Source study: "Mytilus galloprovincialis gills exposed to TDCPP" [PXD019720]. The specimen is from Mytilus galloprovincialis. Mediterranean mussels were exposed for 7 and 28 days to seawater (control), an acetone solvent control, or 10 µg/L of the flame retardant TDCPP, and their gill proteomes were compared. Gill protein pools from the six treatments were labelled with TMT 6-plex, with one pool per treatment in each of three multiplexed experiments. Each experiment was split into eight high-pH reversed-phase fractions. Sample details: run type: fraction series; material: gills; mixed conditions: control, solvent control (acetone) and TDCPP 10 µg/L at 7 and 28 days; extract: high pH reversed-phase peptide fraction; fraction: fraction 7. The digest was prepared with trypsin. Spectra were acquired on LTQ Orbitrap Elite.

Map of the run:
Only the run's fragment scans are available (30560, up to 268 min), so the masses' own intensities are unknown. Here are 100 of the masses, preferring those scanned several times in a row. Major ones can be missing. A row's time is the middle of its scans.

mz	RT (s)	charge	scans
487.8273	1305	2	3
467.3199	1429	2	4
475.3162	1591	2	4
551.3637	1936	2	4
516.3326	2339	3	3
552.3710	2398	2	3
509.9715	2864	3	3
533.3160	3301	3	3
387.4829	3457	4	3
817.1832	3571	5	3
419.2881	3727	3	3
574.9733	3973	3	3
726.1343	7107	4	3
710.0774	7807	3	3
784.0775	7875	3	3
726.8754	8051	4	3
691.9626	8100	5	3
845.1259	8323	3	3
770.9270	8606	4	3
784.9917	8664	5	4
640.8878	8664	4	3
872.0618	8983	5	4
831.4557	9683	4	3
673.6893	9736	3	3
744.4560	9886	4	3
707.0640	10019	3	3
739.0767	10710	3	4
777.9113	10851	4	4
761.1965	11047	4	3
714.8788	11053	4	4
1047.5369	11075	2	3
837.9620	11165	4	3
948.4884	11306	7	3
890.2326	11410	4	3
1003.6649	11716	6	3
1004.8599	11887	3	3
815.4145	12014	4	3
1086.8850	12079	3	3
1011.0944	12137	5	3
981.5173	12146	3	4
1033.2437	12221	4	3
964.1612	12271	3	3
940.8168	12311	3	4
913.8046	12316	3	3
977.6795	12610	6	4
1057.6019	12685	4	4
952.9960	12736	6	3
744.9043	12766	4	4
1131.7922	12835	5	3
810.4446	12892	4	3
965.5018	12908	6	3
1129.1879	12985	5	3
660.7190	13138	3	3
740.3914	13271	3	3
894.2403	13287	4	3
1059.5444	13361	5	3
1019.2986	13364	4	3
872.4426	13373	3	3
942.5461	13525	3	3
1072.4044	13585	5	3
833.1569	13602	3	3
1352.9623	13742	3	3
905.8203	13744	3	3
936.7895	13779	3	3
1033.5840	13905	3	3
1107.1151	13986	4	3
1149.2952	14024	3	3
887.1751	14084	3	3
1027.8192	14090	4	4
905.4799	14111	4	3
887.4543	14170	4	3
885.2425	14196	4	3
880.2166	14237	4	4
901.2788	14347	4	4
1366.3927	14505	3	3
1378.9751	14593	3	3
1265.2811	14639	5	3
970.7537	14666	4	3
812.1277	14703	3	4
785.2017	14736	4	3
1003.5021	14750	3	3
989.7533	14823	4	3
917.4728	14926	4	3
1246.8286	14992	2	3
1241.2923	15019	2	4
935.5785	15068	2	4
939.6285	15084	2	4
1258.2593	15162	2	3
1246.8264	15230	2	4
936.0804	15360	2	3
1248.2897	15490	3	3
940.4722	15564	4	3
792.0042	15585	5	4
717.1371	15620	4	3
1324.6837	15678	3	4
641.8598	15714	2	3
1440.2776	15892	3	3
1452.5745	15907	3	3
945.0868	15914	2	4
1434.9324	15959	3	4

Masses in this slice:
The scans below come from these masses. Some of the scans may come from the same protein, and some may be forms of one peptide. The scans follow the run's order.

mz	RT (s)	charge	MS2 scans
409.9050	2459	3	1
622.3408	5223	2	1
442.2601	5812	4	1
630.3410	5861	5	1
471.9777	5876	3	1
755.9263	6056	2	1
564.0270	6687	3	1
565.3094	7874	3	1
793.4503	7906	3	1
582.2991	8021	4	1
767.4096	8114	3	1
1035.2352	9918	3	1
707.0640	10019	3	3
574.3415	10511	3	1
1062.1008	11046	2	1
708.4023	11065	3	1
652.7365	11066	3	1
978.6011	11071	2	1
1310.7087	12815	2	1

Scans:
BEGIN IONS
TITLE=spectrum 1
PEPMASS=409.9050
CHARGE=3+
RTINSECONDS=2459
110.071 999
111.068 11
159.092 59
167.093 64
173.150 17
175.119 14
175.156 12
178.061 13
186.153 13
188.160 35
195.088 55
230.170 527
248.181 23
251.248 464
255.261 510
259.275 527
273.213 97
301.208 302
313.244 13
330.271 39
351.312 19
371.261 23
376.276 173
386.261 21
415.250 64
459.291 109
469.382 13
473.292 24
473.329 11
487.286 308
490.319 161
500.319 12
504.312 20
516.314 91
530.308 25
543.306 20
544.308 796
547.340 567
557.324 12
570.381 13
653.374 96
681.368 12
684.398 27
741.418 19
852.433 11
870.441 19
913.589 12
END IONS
Plausible peptides:
* [+229.1629]-AWGHGNK[+229.1629] (0.99)
Protein: Uncharacterized protein (MGAL_10B045587, A0A8B6D2K8)
Peak labels: 110.071 -> Imm-H, 159.092 -> Imm-W, 167.093 -> internal GH-CO, 195.088 -> internal GH, 230.170 -> tag ion, 273.213 -> a1, 301.208 -> b1, 376.276 -> y1, 459.291 -> a2, 473.292 -> y2-NH3, 487.286 -> b2, 490.319 -> y2, 516.314 -> a3, 544.308 -> b3, 547.340 -> y3, 653.374 -> a4, 681.368 -> b4, 684.398 -> y4, 741.418 -> y5, 852.433 -> b6

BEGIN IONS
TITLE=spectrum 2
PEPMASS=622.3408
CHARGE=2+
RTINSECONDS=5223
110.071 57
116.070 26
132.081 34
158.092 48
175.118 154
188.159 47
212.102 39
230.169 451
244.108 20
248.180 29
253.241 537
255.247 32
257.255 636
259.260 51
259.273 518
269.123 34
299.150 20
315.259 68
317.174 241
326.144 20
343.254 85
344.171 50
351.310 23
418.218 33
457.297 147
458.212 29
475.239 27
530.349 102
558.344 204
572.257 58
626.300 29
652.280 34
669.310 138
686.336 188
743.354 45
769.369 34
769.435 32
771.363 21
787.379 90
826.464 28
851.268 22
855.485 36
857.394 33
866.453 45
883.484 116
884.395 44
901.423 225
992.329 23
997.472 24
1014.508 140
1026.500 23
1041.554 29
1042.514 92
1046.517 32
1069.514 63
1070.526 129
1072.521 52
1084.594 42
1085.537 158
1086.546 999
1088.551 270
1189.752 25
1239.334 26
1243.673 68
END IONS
Plausible peptides:
* [+229.1629]-LNTPNGGWR (0.99)
Protein: Large ribosomal subunit protein uL30 (MGAL_10B033177, A0A8B6E6I0)
Peak labels: 158.092 -> y1-NH3, 175.118 -> y1, 230.169 -> tag ion, 269.123 -> internal PNG, 315.259 -> a1, 326.144 -> internal PNGG, 343.254 -> b1, 344.171 -> y2-NH3, 418.218 -> y3, 457.297 -> b2, 458.212 -> y4-NH3, 475.239 -> y4, 530.349 -> a3, 558.344 -> b3, 572.257 -> y5-NH3, 669.310 -> y6-NH3, 686.336 -> y6, 769.369 -> y7-H2O, 769.435 -> b5, 787.379 -> y7, 826.464 -> b6, 855.485 -> a7, 866.453 -> b7-NH3, 883.484 -> b7, 884.395 -> y8-NH3, 901.423 -> y8, 1243.673 -> precursor

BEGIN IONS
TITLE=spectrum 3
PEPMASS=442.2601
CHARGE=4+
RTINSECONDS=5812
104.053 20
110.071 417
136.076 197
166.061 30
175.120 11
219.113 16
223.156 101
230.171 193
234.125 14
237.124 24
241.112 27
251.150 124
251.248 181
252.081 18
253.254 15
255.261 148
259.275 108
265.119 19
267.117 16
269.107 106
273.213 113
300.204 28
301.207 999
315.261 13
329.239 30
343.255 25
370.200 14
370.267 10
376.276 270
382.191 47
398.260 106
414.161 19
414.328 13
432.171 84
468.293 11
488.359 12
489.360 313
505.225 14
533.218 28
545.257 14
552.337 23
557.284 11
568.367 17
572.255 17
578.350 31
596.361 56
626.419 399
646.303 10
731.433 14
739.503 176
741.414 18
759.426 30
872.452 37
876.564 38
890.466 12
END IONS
Plausible peptides:
* [+229.1629]-APPTYMHLHLK[+229.1629] (0.99)
Protein: Cilia- and flagella-associated protein 97 (MGAL_10B037556, A0A8B6G465)
Peak labels: 104.053 -> Imm-M, 110.071 -> Imm-H, 136.076 -> Imm-Y, 223.156 -> internal HL-CO, 230.171 -> tag ion, 237.124 -> internal TY-CO, 241.112 -> internal MH-CO, 251.150 -> internal HL, 265.119 -> internal TY, 269.107 -> internal MH, 273.213 -> a1, 301.207 -> b1, 370.267 -> a2, 376.276 -> y1, 382.191 -> internal MHL, 398.260 -> b2, 432.171 -> internal YMH, 489.360 -> y2, 533.218 -> internal TYMH, 545.257 -> internal YMHL, 568.367 -> a4, 578.350 -> b4-H2O, 596.361 -> b4, 626.419 -> y3, 731.433 -> a5, 739.503 -> y4, 741.414 -> b5-H2O, 759.426 -> b5, 872.452 -> b6-H2O, 876.564 -> y5, 890.466 -> b6

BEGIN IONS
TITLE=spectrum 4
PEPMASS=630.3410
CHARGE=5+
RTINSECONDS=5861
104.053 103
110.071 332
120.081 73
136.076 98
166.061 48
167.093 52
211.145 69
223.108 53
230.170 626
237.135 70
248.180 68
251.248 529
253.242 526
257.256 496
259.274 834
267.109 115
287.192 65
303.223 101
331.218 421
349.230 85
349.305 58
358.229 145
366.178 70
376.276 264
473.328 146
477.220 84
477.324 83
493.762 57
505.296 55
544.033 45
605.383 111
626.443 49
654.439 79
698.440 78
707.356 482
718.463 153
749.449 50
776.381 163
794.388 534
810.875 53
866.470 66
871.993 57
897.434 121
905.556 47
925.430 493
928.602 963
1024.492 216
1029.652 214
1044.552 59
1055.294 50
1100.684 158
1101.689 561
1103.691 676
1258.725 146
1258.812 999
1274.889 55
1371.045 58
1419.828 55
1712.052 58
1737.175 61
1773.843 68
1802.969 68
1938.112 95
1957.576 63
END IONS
Plausible peptides:
* [+229.1629]-QFSDSMVVHEPSRPEIPQRPQPK[+229.1629] (0.90)
Protein: SHC-transforming protein 1 (MGAL_10B042764, A0A8B6H488)
Peak labels: 104.053 -> Imm-M, 110.071 -> Imm-H, 120.081 -> Imm-F, 230.170 -> tag ion, 358.229 -> b1, 366.178 -> internal VHE, 376.276 -> y1, 473.328 -> y2, 505.296 -> b2, 698.440 -> y4, 707.356 -> b4, 776.381 -> b5-H2O, 794.388 -> b5, 897.434 -> a6, 925.430 -> b6, 1024.492 -> b7

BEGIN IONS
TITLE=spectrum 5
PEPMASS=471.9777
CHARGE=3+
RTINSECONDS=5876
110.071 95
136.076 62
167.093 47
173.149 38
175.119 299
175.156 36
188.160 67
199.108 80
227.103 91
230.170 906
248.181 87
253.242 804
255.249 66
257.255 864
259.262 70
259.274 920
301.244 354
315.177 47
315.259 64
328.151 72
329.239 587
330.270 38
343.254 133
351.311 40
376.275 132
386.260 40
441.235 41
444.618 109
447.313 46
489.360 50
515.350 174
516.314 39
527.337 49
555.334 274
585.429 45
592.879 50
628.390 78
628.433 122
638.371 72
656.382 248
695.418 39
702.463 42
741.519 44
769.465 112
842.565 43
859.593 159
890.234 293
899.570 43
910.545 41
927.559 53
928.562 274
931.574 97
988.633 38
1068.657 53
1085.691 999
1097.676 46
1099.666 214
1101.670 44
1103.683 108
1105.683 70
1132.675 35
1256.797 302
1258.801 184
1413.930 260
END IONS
Plausible peptides:
* [+229.1629]-VPETLLK[+229.1629]R (0.99)
Protein: Large ribosomal subunit protein uL30 (MGAL_10B033177, A0A8B6E6I0)
Peak labels: 175.119 -> y1, 230.170 -> tag ion, 301.244 -> a1, 328.151 -> internal PET, 329.239 -> b1, 441.235 -> internal PETL, 515.350 -> y2-NH3, 527.337 -> a3, 555.334 -> b3, 628.390 -> a4, 628.433 -> y3-NH3, 638.371 -> b4-H2O, 656.382 -> b4, 741.519 -> y4-NH3, 769.465 -> b5, 842.565 -> y5-NH3, 859.593 -> y5, 988.633 -> y6, 1068.657 -> y7-NH3, 1085.691 -> y7

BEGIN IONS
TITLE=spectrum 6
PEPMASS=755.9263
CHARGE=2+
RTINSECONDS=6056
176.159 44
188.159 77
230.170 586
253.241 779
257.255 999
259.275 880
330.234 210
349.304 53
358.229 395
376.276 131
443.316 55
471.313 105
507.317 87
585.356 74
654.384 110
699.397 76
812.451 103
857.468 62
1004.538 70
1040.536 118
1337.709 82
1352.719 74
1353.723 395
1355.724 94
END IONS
Plausible peptides:
* [+229.1629]-QINNGTFMK[+229.1629] (0.99)
Protein: Large ribosomal subunit protein uL30 (MGAL_10B033177, A0A8B6E6I0)
Peak labels: 230.170 -> tag ion, 330.234 -> a1, 358.229 -> b1, 376.276 -> y1, 443.316 -> a2, 471.313 -> b2, 507.317 -> y2, 585.356 -> b3, 654.384 -> y3, 699.397 -> b4, 812.451 -> y5, 857.468 -> b6, 1004.538 -> b7, 1040.536 -> y7

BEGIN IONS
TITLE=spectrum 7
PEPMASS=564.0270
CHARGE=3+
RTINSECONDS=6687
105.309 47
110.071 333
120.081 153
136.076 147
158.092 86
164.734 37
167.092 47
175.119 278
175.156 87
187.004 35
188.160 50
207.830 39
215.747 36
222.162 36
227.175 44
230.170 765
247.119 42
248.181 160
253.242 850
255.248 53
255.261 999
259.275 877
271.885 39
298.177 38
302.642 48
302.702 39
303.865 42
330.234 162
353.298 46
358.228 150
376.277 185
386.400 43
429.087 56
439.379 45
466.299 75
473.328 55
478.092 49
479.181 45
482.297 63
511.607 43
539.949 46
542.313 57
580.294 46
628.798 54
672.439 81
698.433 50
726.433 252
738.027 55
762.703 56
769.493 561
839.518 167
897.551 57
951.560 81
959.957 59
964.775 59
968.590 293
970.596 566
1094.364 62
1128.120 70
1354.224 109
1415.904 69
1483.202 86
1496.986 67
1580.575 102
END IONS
Plausible peptides: none found

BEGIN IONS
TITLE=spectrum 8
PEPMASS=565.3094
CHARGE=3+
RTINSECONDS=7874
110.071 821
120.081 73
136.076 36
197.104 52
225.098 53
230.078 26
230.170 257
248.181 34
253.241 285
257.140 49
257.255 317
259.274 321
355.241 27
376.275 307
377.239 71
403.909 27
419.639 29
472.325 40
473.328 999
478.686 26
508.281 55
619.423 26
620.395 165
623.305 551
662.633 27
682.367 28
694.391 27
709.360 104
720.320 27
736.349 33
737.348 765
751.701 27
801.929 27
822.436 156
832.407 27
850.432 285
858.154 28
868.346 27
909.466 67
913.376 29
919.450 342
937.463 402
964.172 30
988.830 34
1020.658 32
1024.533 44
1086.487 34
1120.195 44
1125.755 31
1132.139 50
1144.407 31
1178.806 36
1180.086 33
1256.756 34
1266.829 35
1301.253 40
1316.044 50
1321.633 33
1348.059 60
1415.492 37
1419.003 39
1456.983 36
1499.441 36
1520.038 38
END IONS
Plausible peptides:
* [+229.1629]-FMDNISHFPK[+229.1629] (0.99)
Protein: Cilia- and flagella-associated protein 97 (MGAL_10B037556, A0A8B6G465)
Peak labels: 110.071 -> Imm-H, 120.081 -> Imm-F, 197.104 -> internal SH-CO, 225.098 -> internal SH, 230.078 -> internal DN, 230.170 -> tag ion, 376.275 -> y1, 377.239 -> b1, 473.328 -> y2, 508.281 -> b2, 620.395 -> y3, 623.305 -> b3, 720.320 -> b4-NH3, 737.348 -> b4, 822.436 -> a5, 850.432 -> b5, 909.466 -> a6, 919.450 -> b6-H2O, 937.463 -> b6

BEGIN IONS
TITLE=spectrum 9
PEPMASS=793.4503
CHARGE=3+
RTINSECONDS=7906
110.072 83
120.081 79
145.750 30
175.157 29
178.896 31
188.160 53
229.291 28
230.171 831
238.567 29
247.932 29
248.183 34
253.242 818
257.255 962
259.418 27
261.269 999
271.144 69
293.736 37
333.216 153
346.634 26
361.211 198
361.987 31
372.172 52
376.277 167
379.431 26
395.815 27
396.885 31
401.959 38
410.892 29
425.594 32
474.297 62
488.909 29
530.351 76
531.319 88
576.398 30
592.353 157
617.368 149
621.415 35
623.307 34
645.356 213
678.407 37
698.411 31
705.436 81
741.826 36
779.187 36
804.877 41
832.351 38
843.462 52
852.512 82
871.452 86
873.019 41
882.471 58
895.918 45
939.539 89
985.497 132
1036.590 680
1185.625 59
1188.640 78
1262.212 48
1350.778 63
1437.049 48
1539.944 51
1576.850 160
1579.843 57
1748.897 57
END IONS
Plausible peptides:
* [+229.1629]-MLGNPENK[+229.1629]PSFLSEK[+229.1629] (0.99)
Protein: NCK-associated protein 1 (MGAL_10B018105, A0A8B6H369)
Peak labels: 120.081 -> Imm-F, 230.171 -> tag ion, 333.216 -> a1, 361.211 -> b1, 376.277 -> y1, 474.297 -> b2, 531.319 -> b3, 592.353 -> y3, 617.368 -> a4, 645.356 -> b4, 705.436 -> y4, 843.462 -> a6, 852.512 -> y5, 871.452 -> b6, 939.539 -> y6, 985.497 -> b7, 1036.590 -> y7

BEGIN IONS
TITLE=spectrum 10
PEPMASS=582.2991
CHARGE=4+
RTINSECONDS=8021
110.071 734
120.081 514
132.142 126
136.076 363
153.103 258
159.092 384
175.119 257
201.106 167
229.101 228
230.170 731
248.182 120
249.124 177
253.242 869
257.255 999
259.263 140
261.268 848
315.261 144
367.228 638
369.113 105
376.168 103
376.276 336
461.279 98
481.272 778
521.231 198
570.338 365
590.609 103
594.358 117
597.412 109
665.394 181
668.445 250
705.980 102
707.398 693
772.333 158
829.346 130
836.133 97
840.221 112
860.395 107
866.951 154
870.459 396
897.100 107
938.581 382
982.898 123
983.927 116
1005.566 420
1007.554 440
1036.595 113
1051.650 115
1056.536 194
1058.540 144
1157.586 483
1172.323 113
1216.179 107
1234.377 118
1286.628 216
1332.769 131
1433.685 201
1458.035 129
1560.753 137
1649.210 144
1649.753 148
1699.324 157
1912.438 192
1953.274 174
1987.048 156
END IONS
Plausible peptides:
* [+229.1629]-HNIAPMFETWYHGQLPR (0.99)
Protein: SHC-transforming protein 1 (MGAL_10B042764, A0A8B6H488)
Peak labels: 110.071 -> Imm-H, 120.081 -> Imm-F, 136.076 -> Imm-Y, 159.092 -> Imm-W, 175.119 -> y1, 230.170 -> tag ion, 367.228 -> b1, 376.168 -> internal PMF, 481.272 -> b2, 570.338 -> y5, 594.358 -> b3, 665.394 -> b4, 707.398 -> y6, 870.459 -> y7, 1056.536 -> y8, 1157.586 -> y9, 1286.628 -> y10, 1433.685 -> y11

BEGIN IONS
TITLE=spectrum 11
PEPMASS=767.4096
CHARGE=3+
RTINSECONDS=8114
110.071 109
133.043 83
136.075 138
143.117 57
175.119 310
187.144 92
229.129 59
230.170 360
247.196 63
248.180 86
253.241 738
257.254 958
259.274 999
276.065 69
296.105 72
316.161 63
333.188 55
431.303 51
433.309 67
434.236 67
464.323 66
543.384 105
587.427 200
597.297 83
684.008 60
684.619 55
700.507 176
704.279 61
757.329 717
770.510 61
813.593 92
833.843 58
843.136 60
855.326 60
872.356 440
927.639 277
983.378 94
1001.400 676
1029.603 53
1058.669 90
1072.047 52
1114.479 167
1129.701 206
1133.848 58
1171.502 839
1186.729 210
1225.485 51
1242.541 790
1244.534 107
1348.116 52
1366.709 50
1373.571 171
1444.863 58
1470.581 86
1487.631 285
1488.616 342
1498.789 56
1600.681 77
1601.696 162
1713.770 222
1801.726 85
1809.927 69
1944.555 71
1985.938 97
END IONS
Plausible peptides:
* [+229.1629]-K[+229.1629]LLNMAGIEDC[+57.0215]YTSAR (0.99)
Protein: Small ribosomal subunit protein uS5 (MGAL_10B072750, A0A8B6HN22)
Peak labels: 133.043 -> Imm-C(cam), 136.075 -> Imm-Y, 175.119 -> y1, 229.129 -> y2-NH3, 230.170 -> tag ion, 276.065 -> internal DC[+57.0215], 316.161 -> y3-NH3, 333.188 -> y3, 434.236 -> y4, 464.323 -> b4++, 587.427 -> b1, 597.297 -> y5, 700.507 -> b2, 757.329 -> y6, 813.593 -> b3, 855.326 -> y7-NH3, 872.356 -> y7, 927.639 -> b4, 983.378 -> y8-H2O, 1001.400 -> y8, 1058.669 -> b5, 1114.479 -> y9, 1129.701 -> b6, 1171.502 -> y10, 1186.729 -> b7, 1242.541 -> y11, 1373.571 -> y12, 1470.581 -> y13-NH3, 1487.631 -> y13, 1713.770 -> y15

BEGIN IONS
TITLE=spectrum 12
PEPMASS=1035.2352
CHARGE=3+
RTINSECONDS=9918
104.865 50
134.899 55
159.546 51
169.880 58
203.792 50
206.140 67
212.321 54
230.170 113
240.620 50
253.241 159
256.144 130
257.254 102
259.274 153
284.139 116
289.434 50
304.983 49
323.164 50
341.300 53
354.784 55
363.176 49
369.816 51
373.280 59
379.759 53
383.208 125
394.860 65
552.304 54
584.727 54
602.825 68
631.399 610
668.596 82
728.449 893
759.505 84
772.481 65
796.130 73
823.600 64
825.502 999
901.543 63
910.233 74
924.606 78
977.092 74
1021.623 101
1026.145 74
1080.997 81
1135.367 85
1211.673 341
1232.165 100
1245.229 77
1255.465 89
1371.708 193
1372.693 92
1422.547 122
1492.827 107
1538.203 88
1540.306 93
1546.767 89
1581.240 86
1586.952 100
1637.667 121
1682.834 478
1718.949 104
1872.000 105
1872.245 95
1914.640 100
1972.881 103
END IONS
Plausible peptides:
* [+229.1629]-AK[+229.1629]ENFYC[+57.0215]PVDTPWVLPPPGTK[+229.1629] (0.90)
Protein: Uncharacterized protein (MGAL_10B045587, A0A8B6D2K8)
Peak labels: 230.170 -> tag ion, 256.144 -> internal PW-CO, 284.139 -> internal PW, 383.208 -> internal PWV, 631.399 -> y4, 728.449 -> y5, 759.505 -> a3, 825.502 -> y6, 901.543 -> b4, 1211.673 -> b6, 1371.708 -> b7, 1682.834 -> b10

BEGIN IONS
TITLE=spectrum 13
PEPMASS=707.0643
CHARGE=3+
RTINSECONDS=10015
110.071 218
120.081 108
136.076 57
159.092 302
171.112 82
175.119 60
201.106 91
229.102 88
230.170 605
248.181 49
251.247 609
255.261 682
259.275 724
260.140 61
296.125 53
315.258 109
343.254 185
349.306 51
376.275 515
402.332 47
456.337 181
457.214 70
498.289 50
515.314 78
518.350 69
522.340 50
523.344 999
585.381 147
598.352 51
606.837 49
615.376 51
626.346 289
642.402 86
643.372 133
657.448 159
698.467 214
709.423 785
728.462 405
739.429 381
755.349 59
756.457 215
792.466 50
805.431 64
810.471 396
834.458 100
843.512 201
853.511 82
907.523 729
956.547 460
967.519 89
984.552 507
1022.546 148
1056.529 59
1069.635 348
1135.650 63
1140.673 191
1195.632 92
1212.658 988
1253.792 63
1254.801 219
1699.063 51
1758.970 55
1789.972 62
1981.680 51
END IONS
Plausible peptides:
* [+229.1629]-REQLPMIDPTWFK[+229.1629] (0.99)
Protein: Uncharacterized protein (MGAL_10B045587, A0A8B6D2K8)
Peak labels: 120.081 -> Imm-F, 159.092 -> Imm-W, 201.106 -> internal PM-CO, 229.102 -> internal PM, 230.170 -> tag ion, 376.275 -> y1, 457.214 -> internal PMID, 498.289 -> b2-NH3, 515.314 -> b2, 523.344 -> y2, 606.837 -> b8++, 615.376 -> a3, 626.346 -> b3-NH3, 643.372 -> b3, 709.423 -> y3, 728.462 -> a4, 739.429 -> b4-NH3, 756.457 -> b4, 792.466 -> y4-H2O, 810.471 -> y4, 853.511 -> b5, 907.523 -> y5, 967.519 -> b6-NH3, 984.552 -> b6, 1022.546 -> y6, 1195.632 -> b8-NH3, 1212.658 -> b8

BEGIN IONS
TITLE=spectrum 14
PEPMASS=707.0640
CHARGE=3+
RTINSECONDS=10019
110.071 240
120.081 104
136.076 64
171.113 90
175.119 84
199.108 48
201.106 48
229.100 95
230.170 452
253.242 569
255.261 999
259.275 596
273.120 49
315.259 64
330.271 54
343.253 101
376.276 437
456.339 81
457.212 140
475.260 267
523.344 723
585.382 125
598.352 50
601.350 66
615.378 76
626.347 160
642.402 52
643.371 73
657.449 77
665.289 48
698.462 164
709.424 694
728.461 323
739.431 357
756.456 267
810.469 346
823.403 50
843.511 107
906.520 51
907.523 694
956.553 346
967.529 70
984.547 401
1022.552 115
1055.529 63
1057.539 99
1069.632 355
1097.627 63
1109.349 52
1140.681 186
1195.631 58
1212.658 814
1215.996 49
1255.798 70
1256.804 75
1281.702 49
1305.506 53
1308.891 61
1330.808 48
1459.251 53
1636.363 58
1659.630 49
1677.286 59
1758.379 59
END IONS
Same precursor as scan 13 and at about the same time. Recurring here: scan 13's b6, b8, y1, y2, y3, y4, y5 and y6.
Plausible peptides:
* [+229.1629]-REQLPMIDPTWFK[+229.1629] (0.99)
Protein: Uncharacterized protein (MGAL_10B045587, A0A8B6D2K8)
Peak labels: 120.081 -> Imm-F, 171.113 -> internal PT-CO, 199.108 -> internal PT, 201.106 -> internal PM-CO, 229.100 -> internal PM, 230.170 -> tag ion, 376.276 -> y1, 457.212 -> internal PMID, 523.344 -> y2, 615.378 -> a3, 626.347 -> b3-NH3, 643.371 -> b3, 709.424 -> y3, 728.461 -> a4, 739.431 -> b4-NH3, 756.456 -> b4, 810.469 -> y4, 907.523 -> y5, 956.553 -> a6, 967.529 -> b6-NH3, 984.547 -> b6, 1022.552 -> y6, 1069.632 -> a7, 1097.627 -> b7, 1195.631 -> b8-NH3, 1212.658 -> b8

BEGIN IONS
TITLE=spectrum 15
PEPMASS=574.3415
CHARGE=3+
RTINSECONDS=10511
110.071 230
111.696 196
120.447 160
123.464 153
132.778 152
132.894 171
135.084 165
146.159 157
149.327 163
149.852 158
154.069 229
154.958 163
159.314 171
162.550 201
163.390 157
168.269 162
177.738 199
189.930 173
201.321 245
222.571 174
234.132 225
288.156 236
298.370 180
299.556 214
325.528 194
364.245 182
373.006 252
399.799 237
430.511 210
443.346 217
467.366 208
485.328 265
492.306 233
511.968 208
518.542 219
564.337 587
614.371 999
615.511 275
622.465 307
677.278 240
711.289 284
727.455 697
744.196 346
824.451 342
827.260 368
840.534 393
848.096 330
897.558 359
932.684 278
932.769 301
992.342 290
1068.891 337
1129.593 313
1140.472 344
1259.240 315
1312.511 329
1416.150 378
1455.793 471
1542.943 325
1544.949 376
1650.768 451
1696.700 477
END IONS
Plausible peptides:
* [+229.1629]-ALAELIGPYGMK[+229.1629] (0.99)
Protein: NCK-associated protein 1 (MGAL_10B018105, A0A8B6H369)
Peak labels: 485.328 -> b3, 564.337 -> y3, 614.371 -> b4, 727.455 -> b5, 824.451 -> y5, 840.534 -> b6, 897.558 -> b7

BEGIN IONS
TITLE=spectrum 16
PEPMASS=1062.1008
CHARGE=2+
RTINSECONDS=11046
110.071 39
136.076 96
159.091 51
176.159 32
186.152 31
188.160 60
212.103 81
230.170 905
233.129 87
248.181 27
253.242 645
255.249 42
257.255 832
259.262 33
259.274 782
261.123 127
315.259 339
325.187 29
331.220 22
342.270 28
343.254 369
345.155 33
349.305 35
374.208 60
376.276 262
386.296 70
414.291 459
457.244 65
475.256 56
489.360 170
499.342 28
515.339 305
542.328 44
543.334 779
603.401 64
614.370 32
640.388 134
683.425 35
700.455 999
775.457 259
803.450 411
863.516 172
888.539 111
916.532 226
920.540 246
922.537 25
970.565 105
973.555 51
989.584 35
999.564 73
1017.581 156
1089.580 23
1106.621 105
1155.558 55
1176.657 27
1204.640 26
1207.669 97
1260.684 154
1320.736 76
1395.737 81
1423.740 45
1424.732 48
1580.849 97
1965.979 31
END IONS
Plausible peptides:
* [+229.1629]-IAEPYITWGYPNLK[+229.1629] (0.99)
Protein: Large ribosomal subunit protein uL30 (MGAL_10B033177, A0A8B6E6I0)
Peak labels: 136.076 -> Imm-Y, 159.091 -> Imm-W, 212.103 -> internal PN, 230.170 -> tag ion, 233.129 -> internal PY-CO, 261.123 -> internal PY, 315.259 -> a1, 325.187 -> internal PNL, 343.254 -> b1, 345.155 -> internal TWG, 374.208 -> internal PYI, 376.276 -> y1, 386.296 -> a2, 414.291 -> b2, 475.256 -> internal PYIT, 489.360 -> y2, 515.339 -> a3, 543.334 -> b3, 603.401 -> y3, 640.388 -> b4, 683.425 -> y4-NH3, 700.455 -> y4, 775.457 -> a5, 803.450 -> b5, 863.516 -> y5, 888.539 -> a6, 916.532 -> b6, 920.540 -> y6, 989.584 -> a7, 999.564 -> b7-H2O, 1017.581 -> b7, 1106.621 -> y7, 1207.669 -> y8, 1260.684 -> b9, 1423.740 -> b10, 1424.732 -> b10 M+1

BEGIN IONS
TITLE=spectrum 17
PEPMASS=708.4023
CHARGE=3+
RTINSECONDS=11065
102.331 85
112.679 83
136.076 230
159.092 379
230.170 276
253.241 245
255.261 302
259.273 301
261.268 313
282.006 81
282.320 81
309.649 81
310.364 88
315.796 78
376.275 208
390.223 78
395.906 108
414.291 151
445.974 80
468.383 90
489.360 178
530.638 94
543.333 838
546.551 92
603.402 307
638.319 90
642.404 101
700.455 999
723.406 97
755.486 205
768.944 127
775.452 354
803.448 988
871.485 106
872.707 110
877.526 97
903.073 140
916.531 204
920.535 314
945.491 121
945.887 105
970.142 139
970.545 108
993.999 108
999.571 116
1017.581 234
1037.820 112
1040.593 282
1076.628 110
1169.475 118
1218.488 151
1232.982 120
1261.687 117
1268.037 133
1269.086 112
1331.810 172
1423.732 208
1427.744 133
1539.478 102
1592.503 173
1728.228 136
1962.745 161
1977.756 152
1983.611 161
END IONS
Same neutral mass as scan 16, in a different charge state and at about the same time. The peaks in common include that scan's b6, b7, b10, y1, y2, y3, y4 and y6.
Plausible peptides:
* [+229.1629]-IAEPYITWGYPNLK[+229.1629] (0.99)
Protein: Large ribosomal subunit protein uL30 (MGAL_10B033177, A0A8B6E6I0)
Peak labels: 136.076 -> Imm-Y, 159.092 -> Imm-W, 230.170 -> tag ion, 376.275 -> y1, 414.291 -> b2, 489.360 -> y2, 543.333 -> b3, 603.402 -> y3, 700.455 -> y4, 775.452 -> a5, 803.448 -> b5, 916.531 -> b6, 920.535 -> y6, 999.571 -> b7-H2O, 1017.581 -> b7, 1423.732 -> b10

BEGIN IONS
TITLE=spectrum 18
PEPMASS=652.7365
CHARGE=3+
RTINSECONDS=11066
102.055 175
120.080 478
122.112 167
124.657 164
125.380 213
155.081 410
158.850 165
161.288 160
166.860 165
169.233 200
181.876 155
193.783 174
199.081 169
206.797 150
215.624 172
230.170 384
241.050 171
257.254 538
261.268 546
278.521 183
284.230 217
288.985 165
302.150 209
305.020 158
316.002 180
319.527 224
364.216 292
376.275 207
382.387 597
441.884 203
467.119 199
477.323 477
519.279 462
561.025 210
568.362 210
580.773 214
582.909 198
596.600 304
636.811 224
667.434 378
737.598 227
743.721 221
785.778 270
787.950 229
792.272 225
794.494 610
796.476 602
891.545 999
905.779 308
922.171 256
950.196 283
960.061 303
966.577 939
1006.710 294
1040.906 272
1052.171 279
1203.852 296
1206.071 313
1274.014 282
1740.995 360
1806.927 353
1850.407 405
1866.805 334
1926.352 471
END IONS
Plausible peptides:
* [+229.1629]-QPIVELGVPGFITK[+229.1629] (0.99)
Protein: Uncharacterized protein (MGAL_10B046651, A0A8B6GUH6)
Peak labels: 102.055 -> Imm-E, 120.080 -> Imm-F, 230.170 -> tag ion, 302.150 -> internal PGF, 376.275 -> y1, 477.323 -> y2, 568.362 -> b3, 667.434 -> b4, 794.494 -> y5, 796.476 -> b5, 891.545 -> y6, 966.577 -> b7

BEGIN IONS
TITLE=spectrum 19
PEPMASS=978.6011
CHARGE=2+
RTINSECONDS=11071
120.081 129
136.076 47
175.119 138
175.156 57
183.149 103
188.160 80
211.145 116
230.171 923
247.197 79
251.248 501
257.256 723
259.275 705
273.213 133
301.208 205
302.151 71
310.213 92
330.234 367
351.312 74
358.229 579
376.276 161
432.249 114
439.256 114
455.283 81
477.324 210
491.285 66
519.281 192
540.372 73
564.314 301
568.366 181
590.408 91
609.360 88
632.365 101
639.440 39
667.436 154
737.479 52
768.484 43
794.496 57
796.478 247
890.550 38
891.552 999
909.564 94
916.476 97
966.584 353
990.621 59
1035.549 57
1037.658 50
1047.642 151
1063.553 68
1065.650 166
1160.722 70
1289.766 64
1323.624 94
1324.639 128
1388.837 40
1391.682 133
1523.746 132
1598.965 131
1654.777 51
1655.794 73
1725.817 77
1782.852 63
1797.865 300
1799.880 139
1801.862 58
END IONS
The same neutral mass as scan 18, in a different charge state and at about the same time. Recurring here: scan 18's b3, b4, b5, b7, y1, y2, y5 and y6.
Plausible peptides:
* [+229.1629]-QPIVELGVPGFITK[+229.1629] (0.99)
Protein: Uncharacterized protein (MGAL_10B046651, A0A8B6GUH6)
Peak labels: 120.081 -> Imm-F, 183.149 -> internal PI-CO, 211.145 -> internal PI, 230.171 -> tag ion, 302.151 -> internal PGF, 310.213 -> internal PIV, 330.234 -> a1, 358.229 -> b1, 376.276 -> y1, 439.256 -> internal PIVE, 455.283 -> b2, 477.324 -> y2, 540.372 -> a3, 568.366 -> b3, 590.408 -> y3, 609.360 -> internal PIVELG, 639.440 -> a4, 667.436 -> b4, 737.479 -> y4, 768.484 -> a5, 794.496 -> y5, 796.478 -> b5, 891.552 -> y6, 909.564 -> b6, 966.584 -> b7, 990.621 -> y7, 1037.658 -> a8, 1047.642 -> y8, 1065.650 -> b8, 1160.722 -> y9, 1289.766 -> y10, 1388.837 -> y11, 1598.965 -> y13

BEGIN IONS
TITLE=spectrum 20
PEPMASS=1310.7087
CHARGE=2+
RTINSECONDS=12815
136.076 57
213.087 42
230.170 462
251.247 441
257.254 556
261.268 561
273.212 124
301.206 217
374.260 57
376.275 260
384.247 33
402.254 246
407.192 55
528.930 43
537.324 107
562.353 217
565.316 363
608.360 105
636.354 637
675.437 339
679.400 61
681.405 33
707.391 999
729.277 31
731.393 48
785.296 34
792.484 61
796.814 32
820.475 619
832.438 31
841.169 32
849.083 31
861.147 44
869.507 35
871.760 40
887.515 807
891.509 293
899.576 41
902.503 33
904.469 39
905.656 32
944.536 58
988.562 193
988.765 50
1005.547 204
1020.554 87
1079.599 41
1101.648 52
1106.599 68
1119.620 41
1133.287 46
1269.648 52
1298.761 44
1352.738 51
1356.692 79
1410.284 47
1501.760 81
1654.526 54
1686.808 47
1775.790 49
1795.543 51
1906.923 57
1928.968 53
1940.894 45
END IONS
Plausible peptides:
* [+229.1629]-ATYAAIANTYSYLTPDLWK[+229.1629] (0.99)
Protein: Small ribosomal subunit protein uS5 (MGAL_10B072750, A0A8B6HN22)
Peak labels: 136.076 -> Imm-Y, 213.087 -> internal PD, 230.170 -> tag ion, 273.212 -> a1, 301.206 -> b1, 374.260 -> a2, 376.275 -> y1, 384.247 -> b2-H2O, 402.254 -> b2, 407.192 -> internal TYAA, 537.324 -> a3, 562.353 -> y2, 565.316 -> b3, 608.360 -> a4, 636.354 -> b4, 675.437 -> y3, 679.400 -> a5, 707.391 -> b5, 792.484 -> a6, 820.475 -> b6, 869.507 -> y5-H2O, 887.515 -> y5, 891.509 -> b7, 988.562 -> y6, 1005.547 -> b8, 1101.648 -> y7, 1106.599 -> b9, 1356.692 -> b11, 1501.760 -> b12-H2O

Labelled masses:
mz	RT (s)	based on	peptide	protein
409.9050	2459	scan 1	[+229.1629]-AWGHGNK[+229.1629]	Uncharacterized protein (A0A8B6D2K8)
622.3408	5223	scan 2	[+229.1629]-LNTPNGGWR	Large ribosomal subunit protein uL30 (A0A8B6E6I0)
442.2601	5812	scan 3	[+229.1629]-APPTYMHLHLK[+229.1629]	Cilia- and flagella-associated protein 97 (A0A8B6G465)
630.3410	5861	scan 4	[+229.1629]-QFSDSMVVHEPSRPEIPQRPQPK[+229.1629]	SHC-transforming protein 1 (A0A8B6H488)
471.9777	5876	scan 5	[+229.1629]-VPETLLK[+229.1629]R	Large ribosomal subunit protein uL30 (A0A8B6E6I0)
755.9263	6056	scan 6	[+229.1629]-QINNGTFMK[+229.1629]	Large ribosomal subunit protein uL30 (A0A8B6E6I0)
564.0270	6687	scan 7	unknown	-
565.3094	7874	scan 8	[+229.1629]-FMDNISHFPK[+229.1629]	Cilia- and flagella-associated protein 97 (A0A8B6G465)
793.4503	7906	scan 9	[+229.1629]-MLGNPENK[+229.1629]PSFLSEK[+229.1629]	NCK-associated protein 1 (A0A8B6H369)
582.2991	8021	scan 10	[+229.1629]-HNIAPMFETWYHGQLPR	SHC-transforming protein 1 (A0A8B6H488)
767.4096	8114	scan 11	[+229.1629]-K[+229.1629]LLNMAGIEDC[+57.0215]YTSAR	Small ribosomal subunit protein uS5 (A0A8B6HN22)
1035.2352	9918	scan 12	[+229.1629]-AK[+229.1629]ENFYC[+57.0215]PVDTPWVLPPPGTK[+229.1629]	Uncharacterized protein (A0A8B6D2K8)
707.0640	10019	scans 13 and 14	[+229.1629]-REQLPMIDPTWFK[+229.1629]	Uncharacterized protein (A0A8B6D2K8)
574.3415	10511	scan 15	[+229.1629]-ALAELIGPYGMK[+229.1629]	NCK-associated protein 1 (A0A8B6H369)
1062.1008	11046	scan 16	[+229.1629]-IAEPYITWGYPNLK[+229.1629]	Large ribosomal subunit protein uL30 (A0A8B6E6I0)
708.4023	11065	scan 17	[+229.1629]-IAEPYITWGYPNLK[+229.1629]	Large ribosomal subunit protein uL30 (A0A8B6E6I0)
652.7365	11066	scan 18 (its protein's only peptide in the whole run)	[+229.1629]-QPIVELGVPGFITK[+229.1629]	Uncharacterized protein (A0A8B6GUH6) (rests on one peptide)
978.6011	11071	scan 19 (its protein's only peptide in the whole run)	[+229.1629]-QPIVELGVPGFITK[+229.1629]	Uncharacterized protein (A0A8B6GUH6) (rests on one peptide)
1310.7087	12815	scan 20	[+229.1629]-ATYAAIANTYSYLTPDLWK[+229.1629]	Small ribosomal subunit protein uS5 (A0A8B6HN22)

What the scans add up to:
- Scans 1, 12, 13 and 14: 3 peptides of Uncharacterized protein (MGAL_10B045587, A0A8B6D2K8). These scans cover residues 225-231, 242-254 and 290-310 of its 334 residues.
- Scans 2, 5, 6, 16 and 17: 4 peptides of Large ribosomal subunit protein uL30 (MGAL_10B033177, A0A8B6E6I0). These scans cover residues 22-29, 124-132, 143-156 and 221-229 of its 256 residues.
- Scans 3 and 8: 2 peptides of Cilia- and flagella-associated protein 97 (MGAL_10B037556, A0A8B6G465). These scans cover residues 43-53 and 144-153 of its 207 residues.
- Scans 4 and 10: 2 peptides of SHC-transforming protein 1 (MGAL_10B042764, A0A8B6H488). These scans cover residues 61-83 and 93-109 of its 200 residues.
- Scans 9 and 15: 2 peptides of NCK-associated protein 1 (MGAL_10B018105, A0A8B6H369). These scans cover residues 21-35 and 832-843 of its 1138 residues.
- Scans 11 and 20: 2 peptides of Small ribosomal subunit protein uS5 (MGAL_10B072750, A0A8B6HN22). These scans cover residues 256-271 and 283-301 of its 334 residues.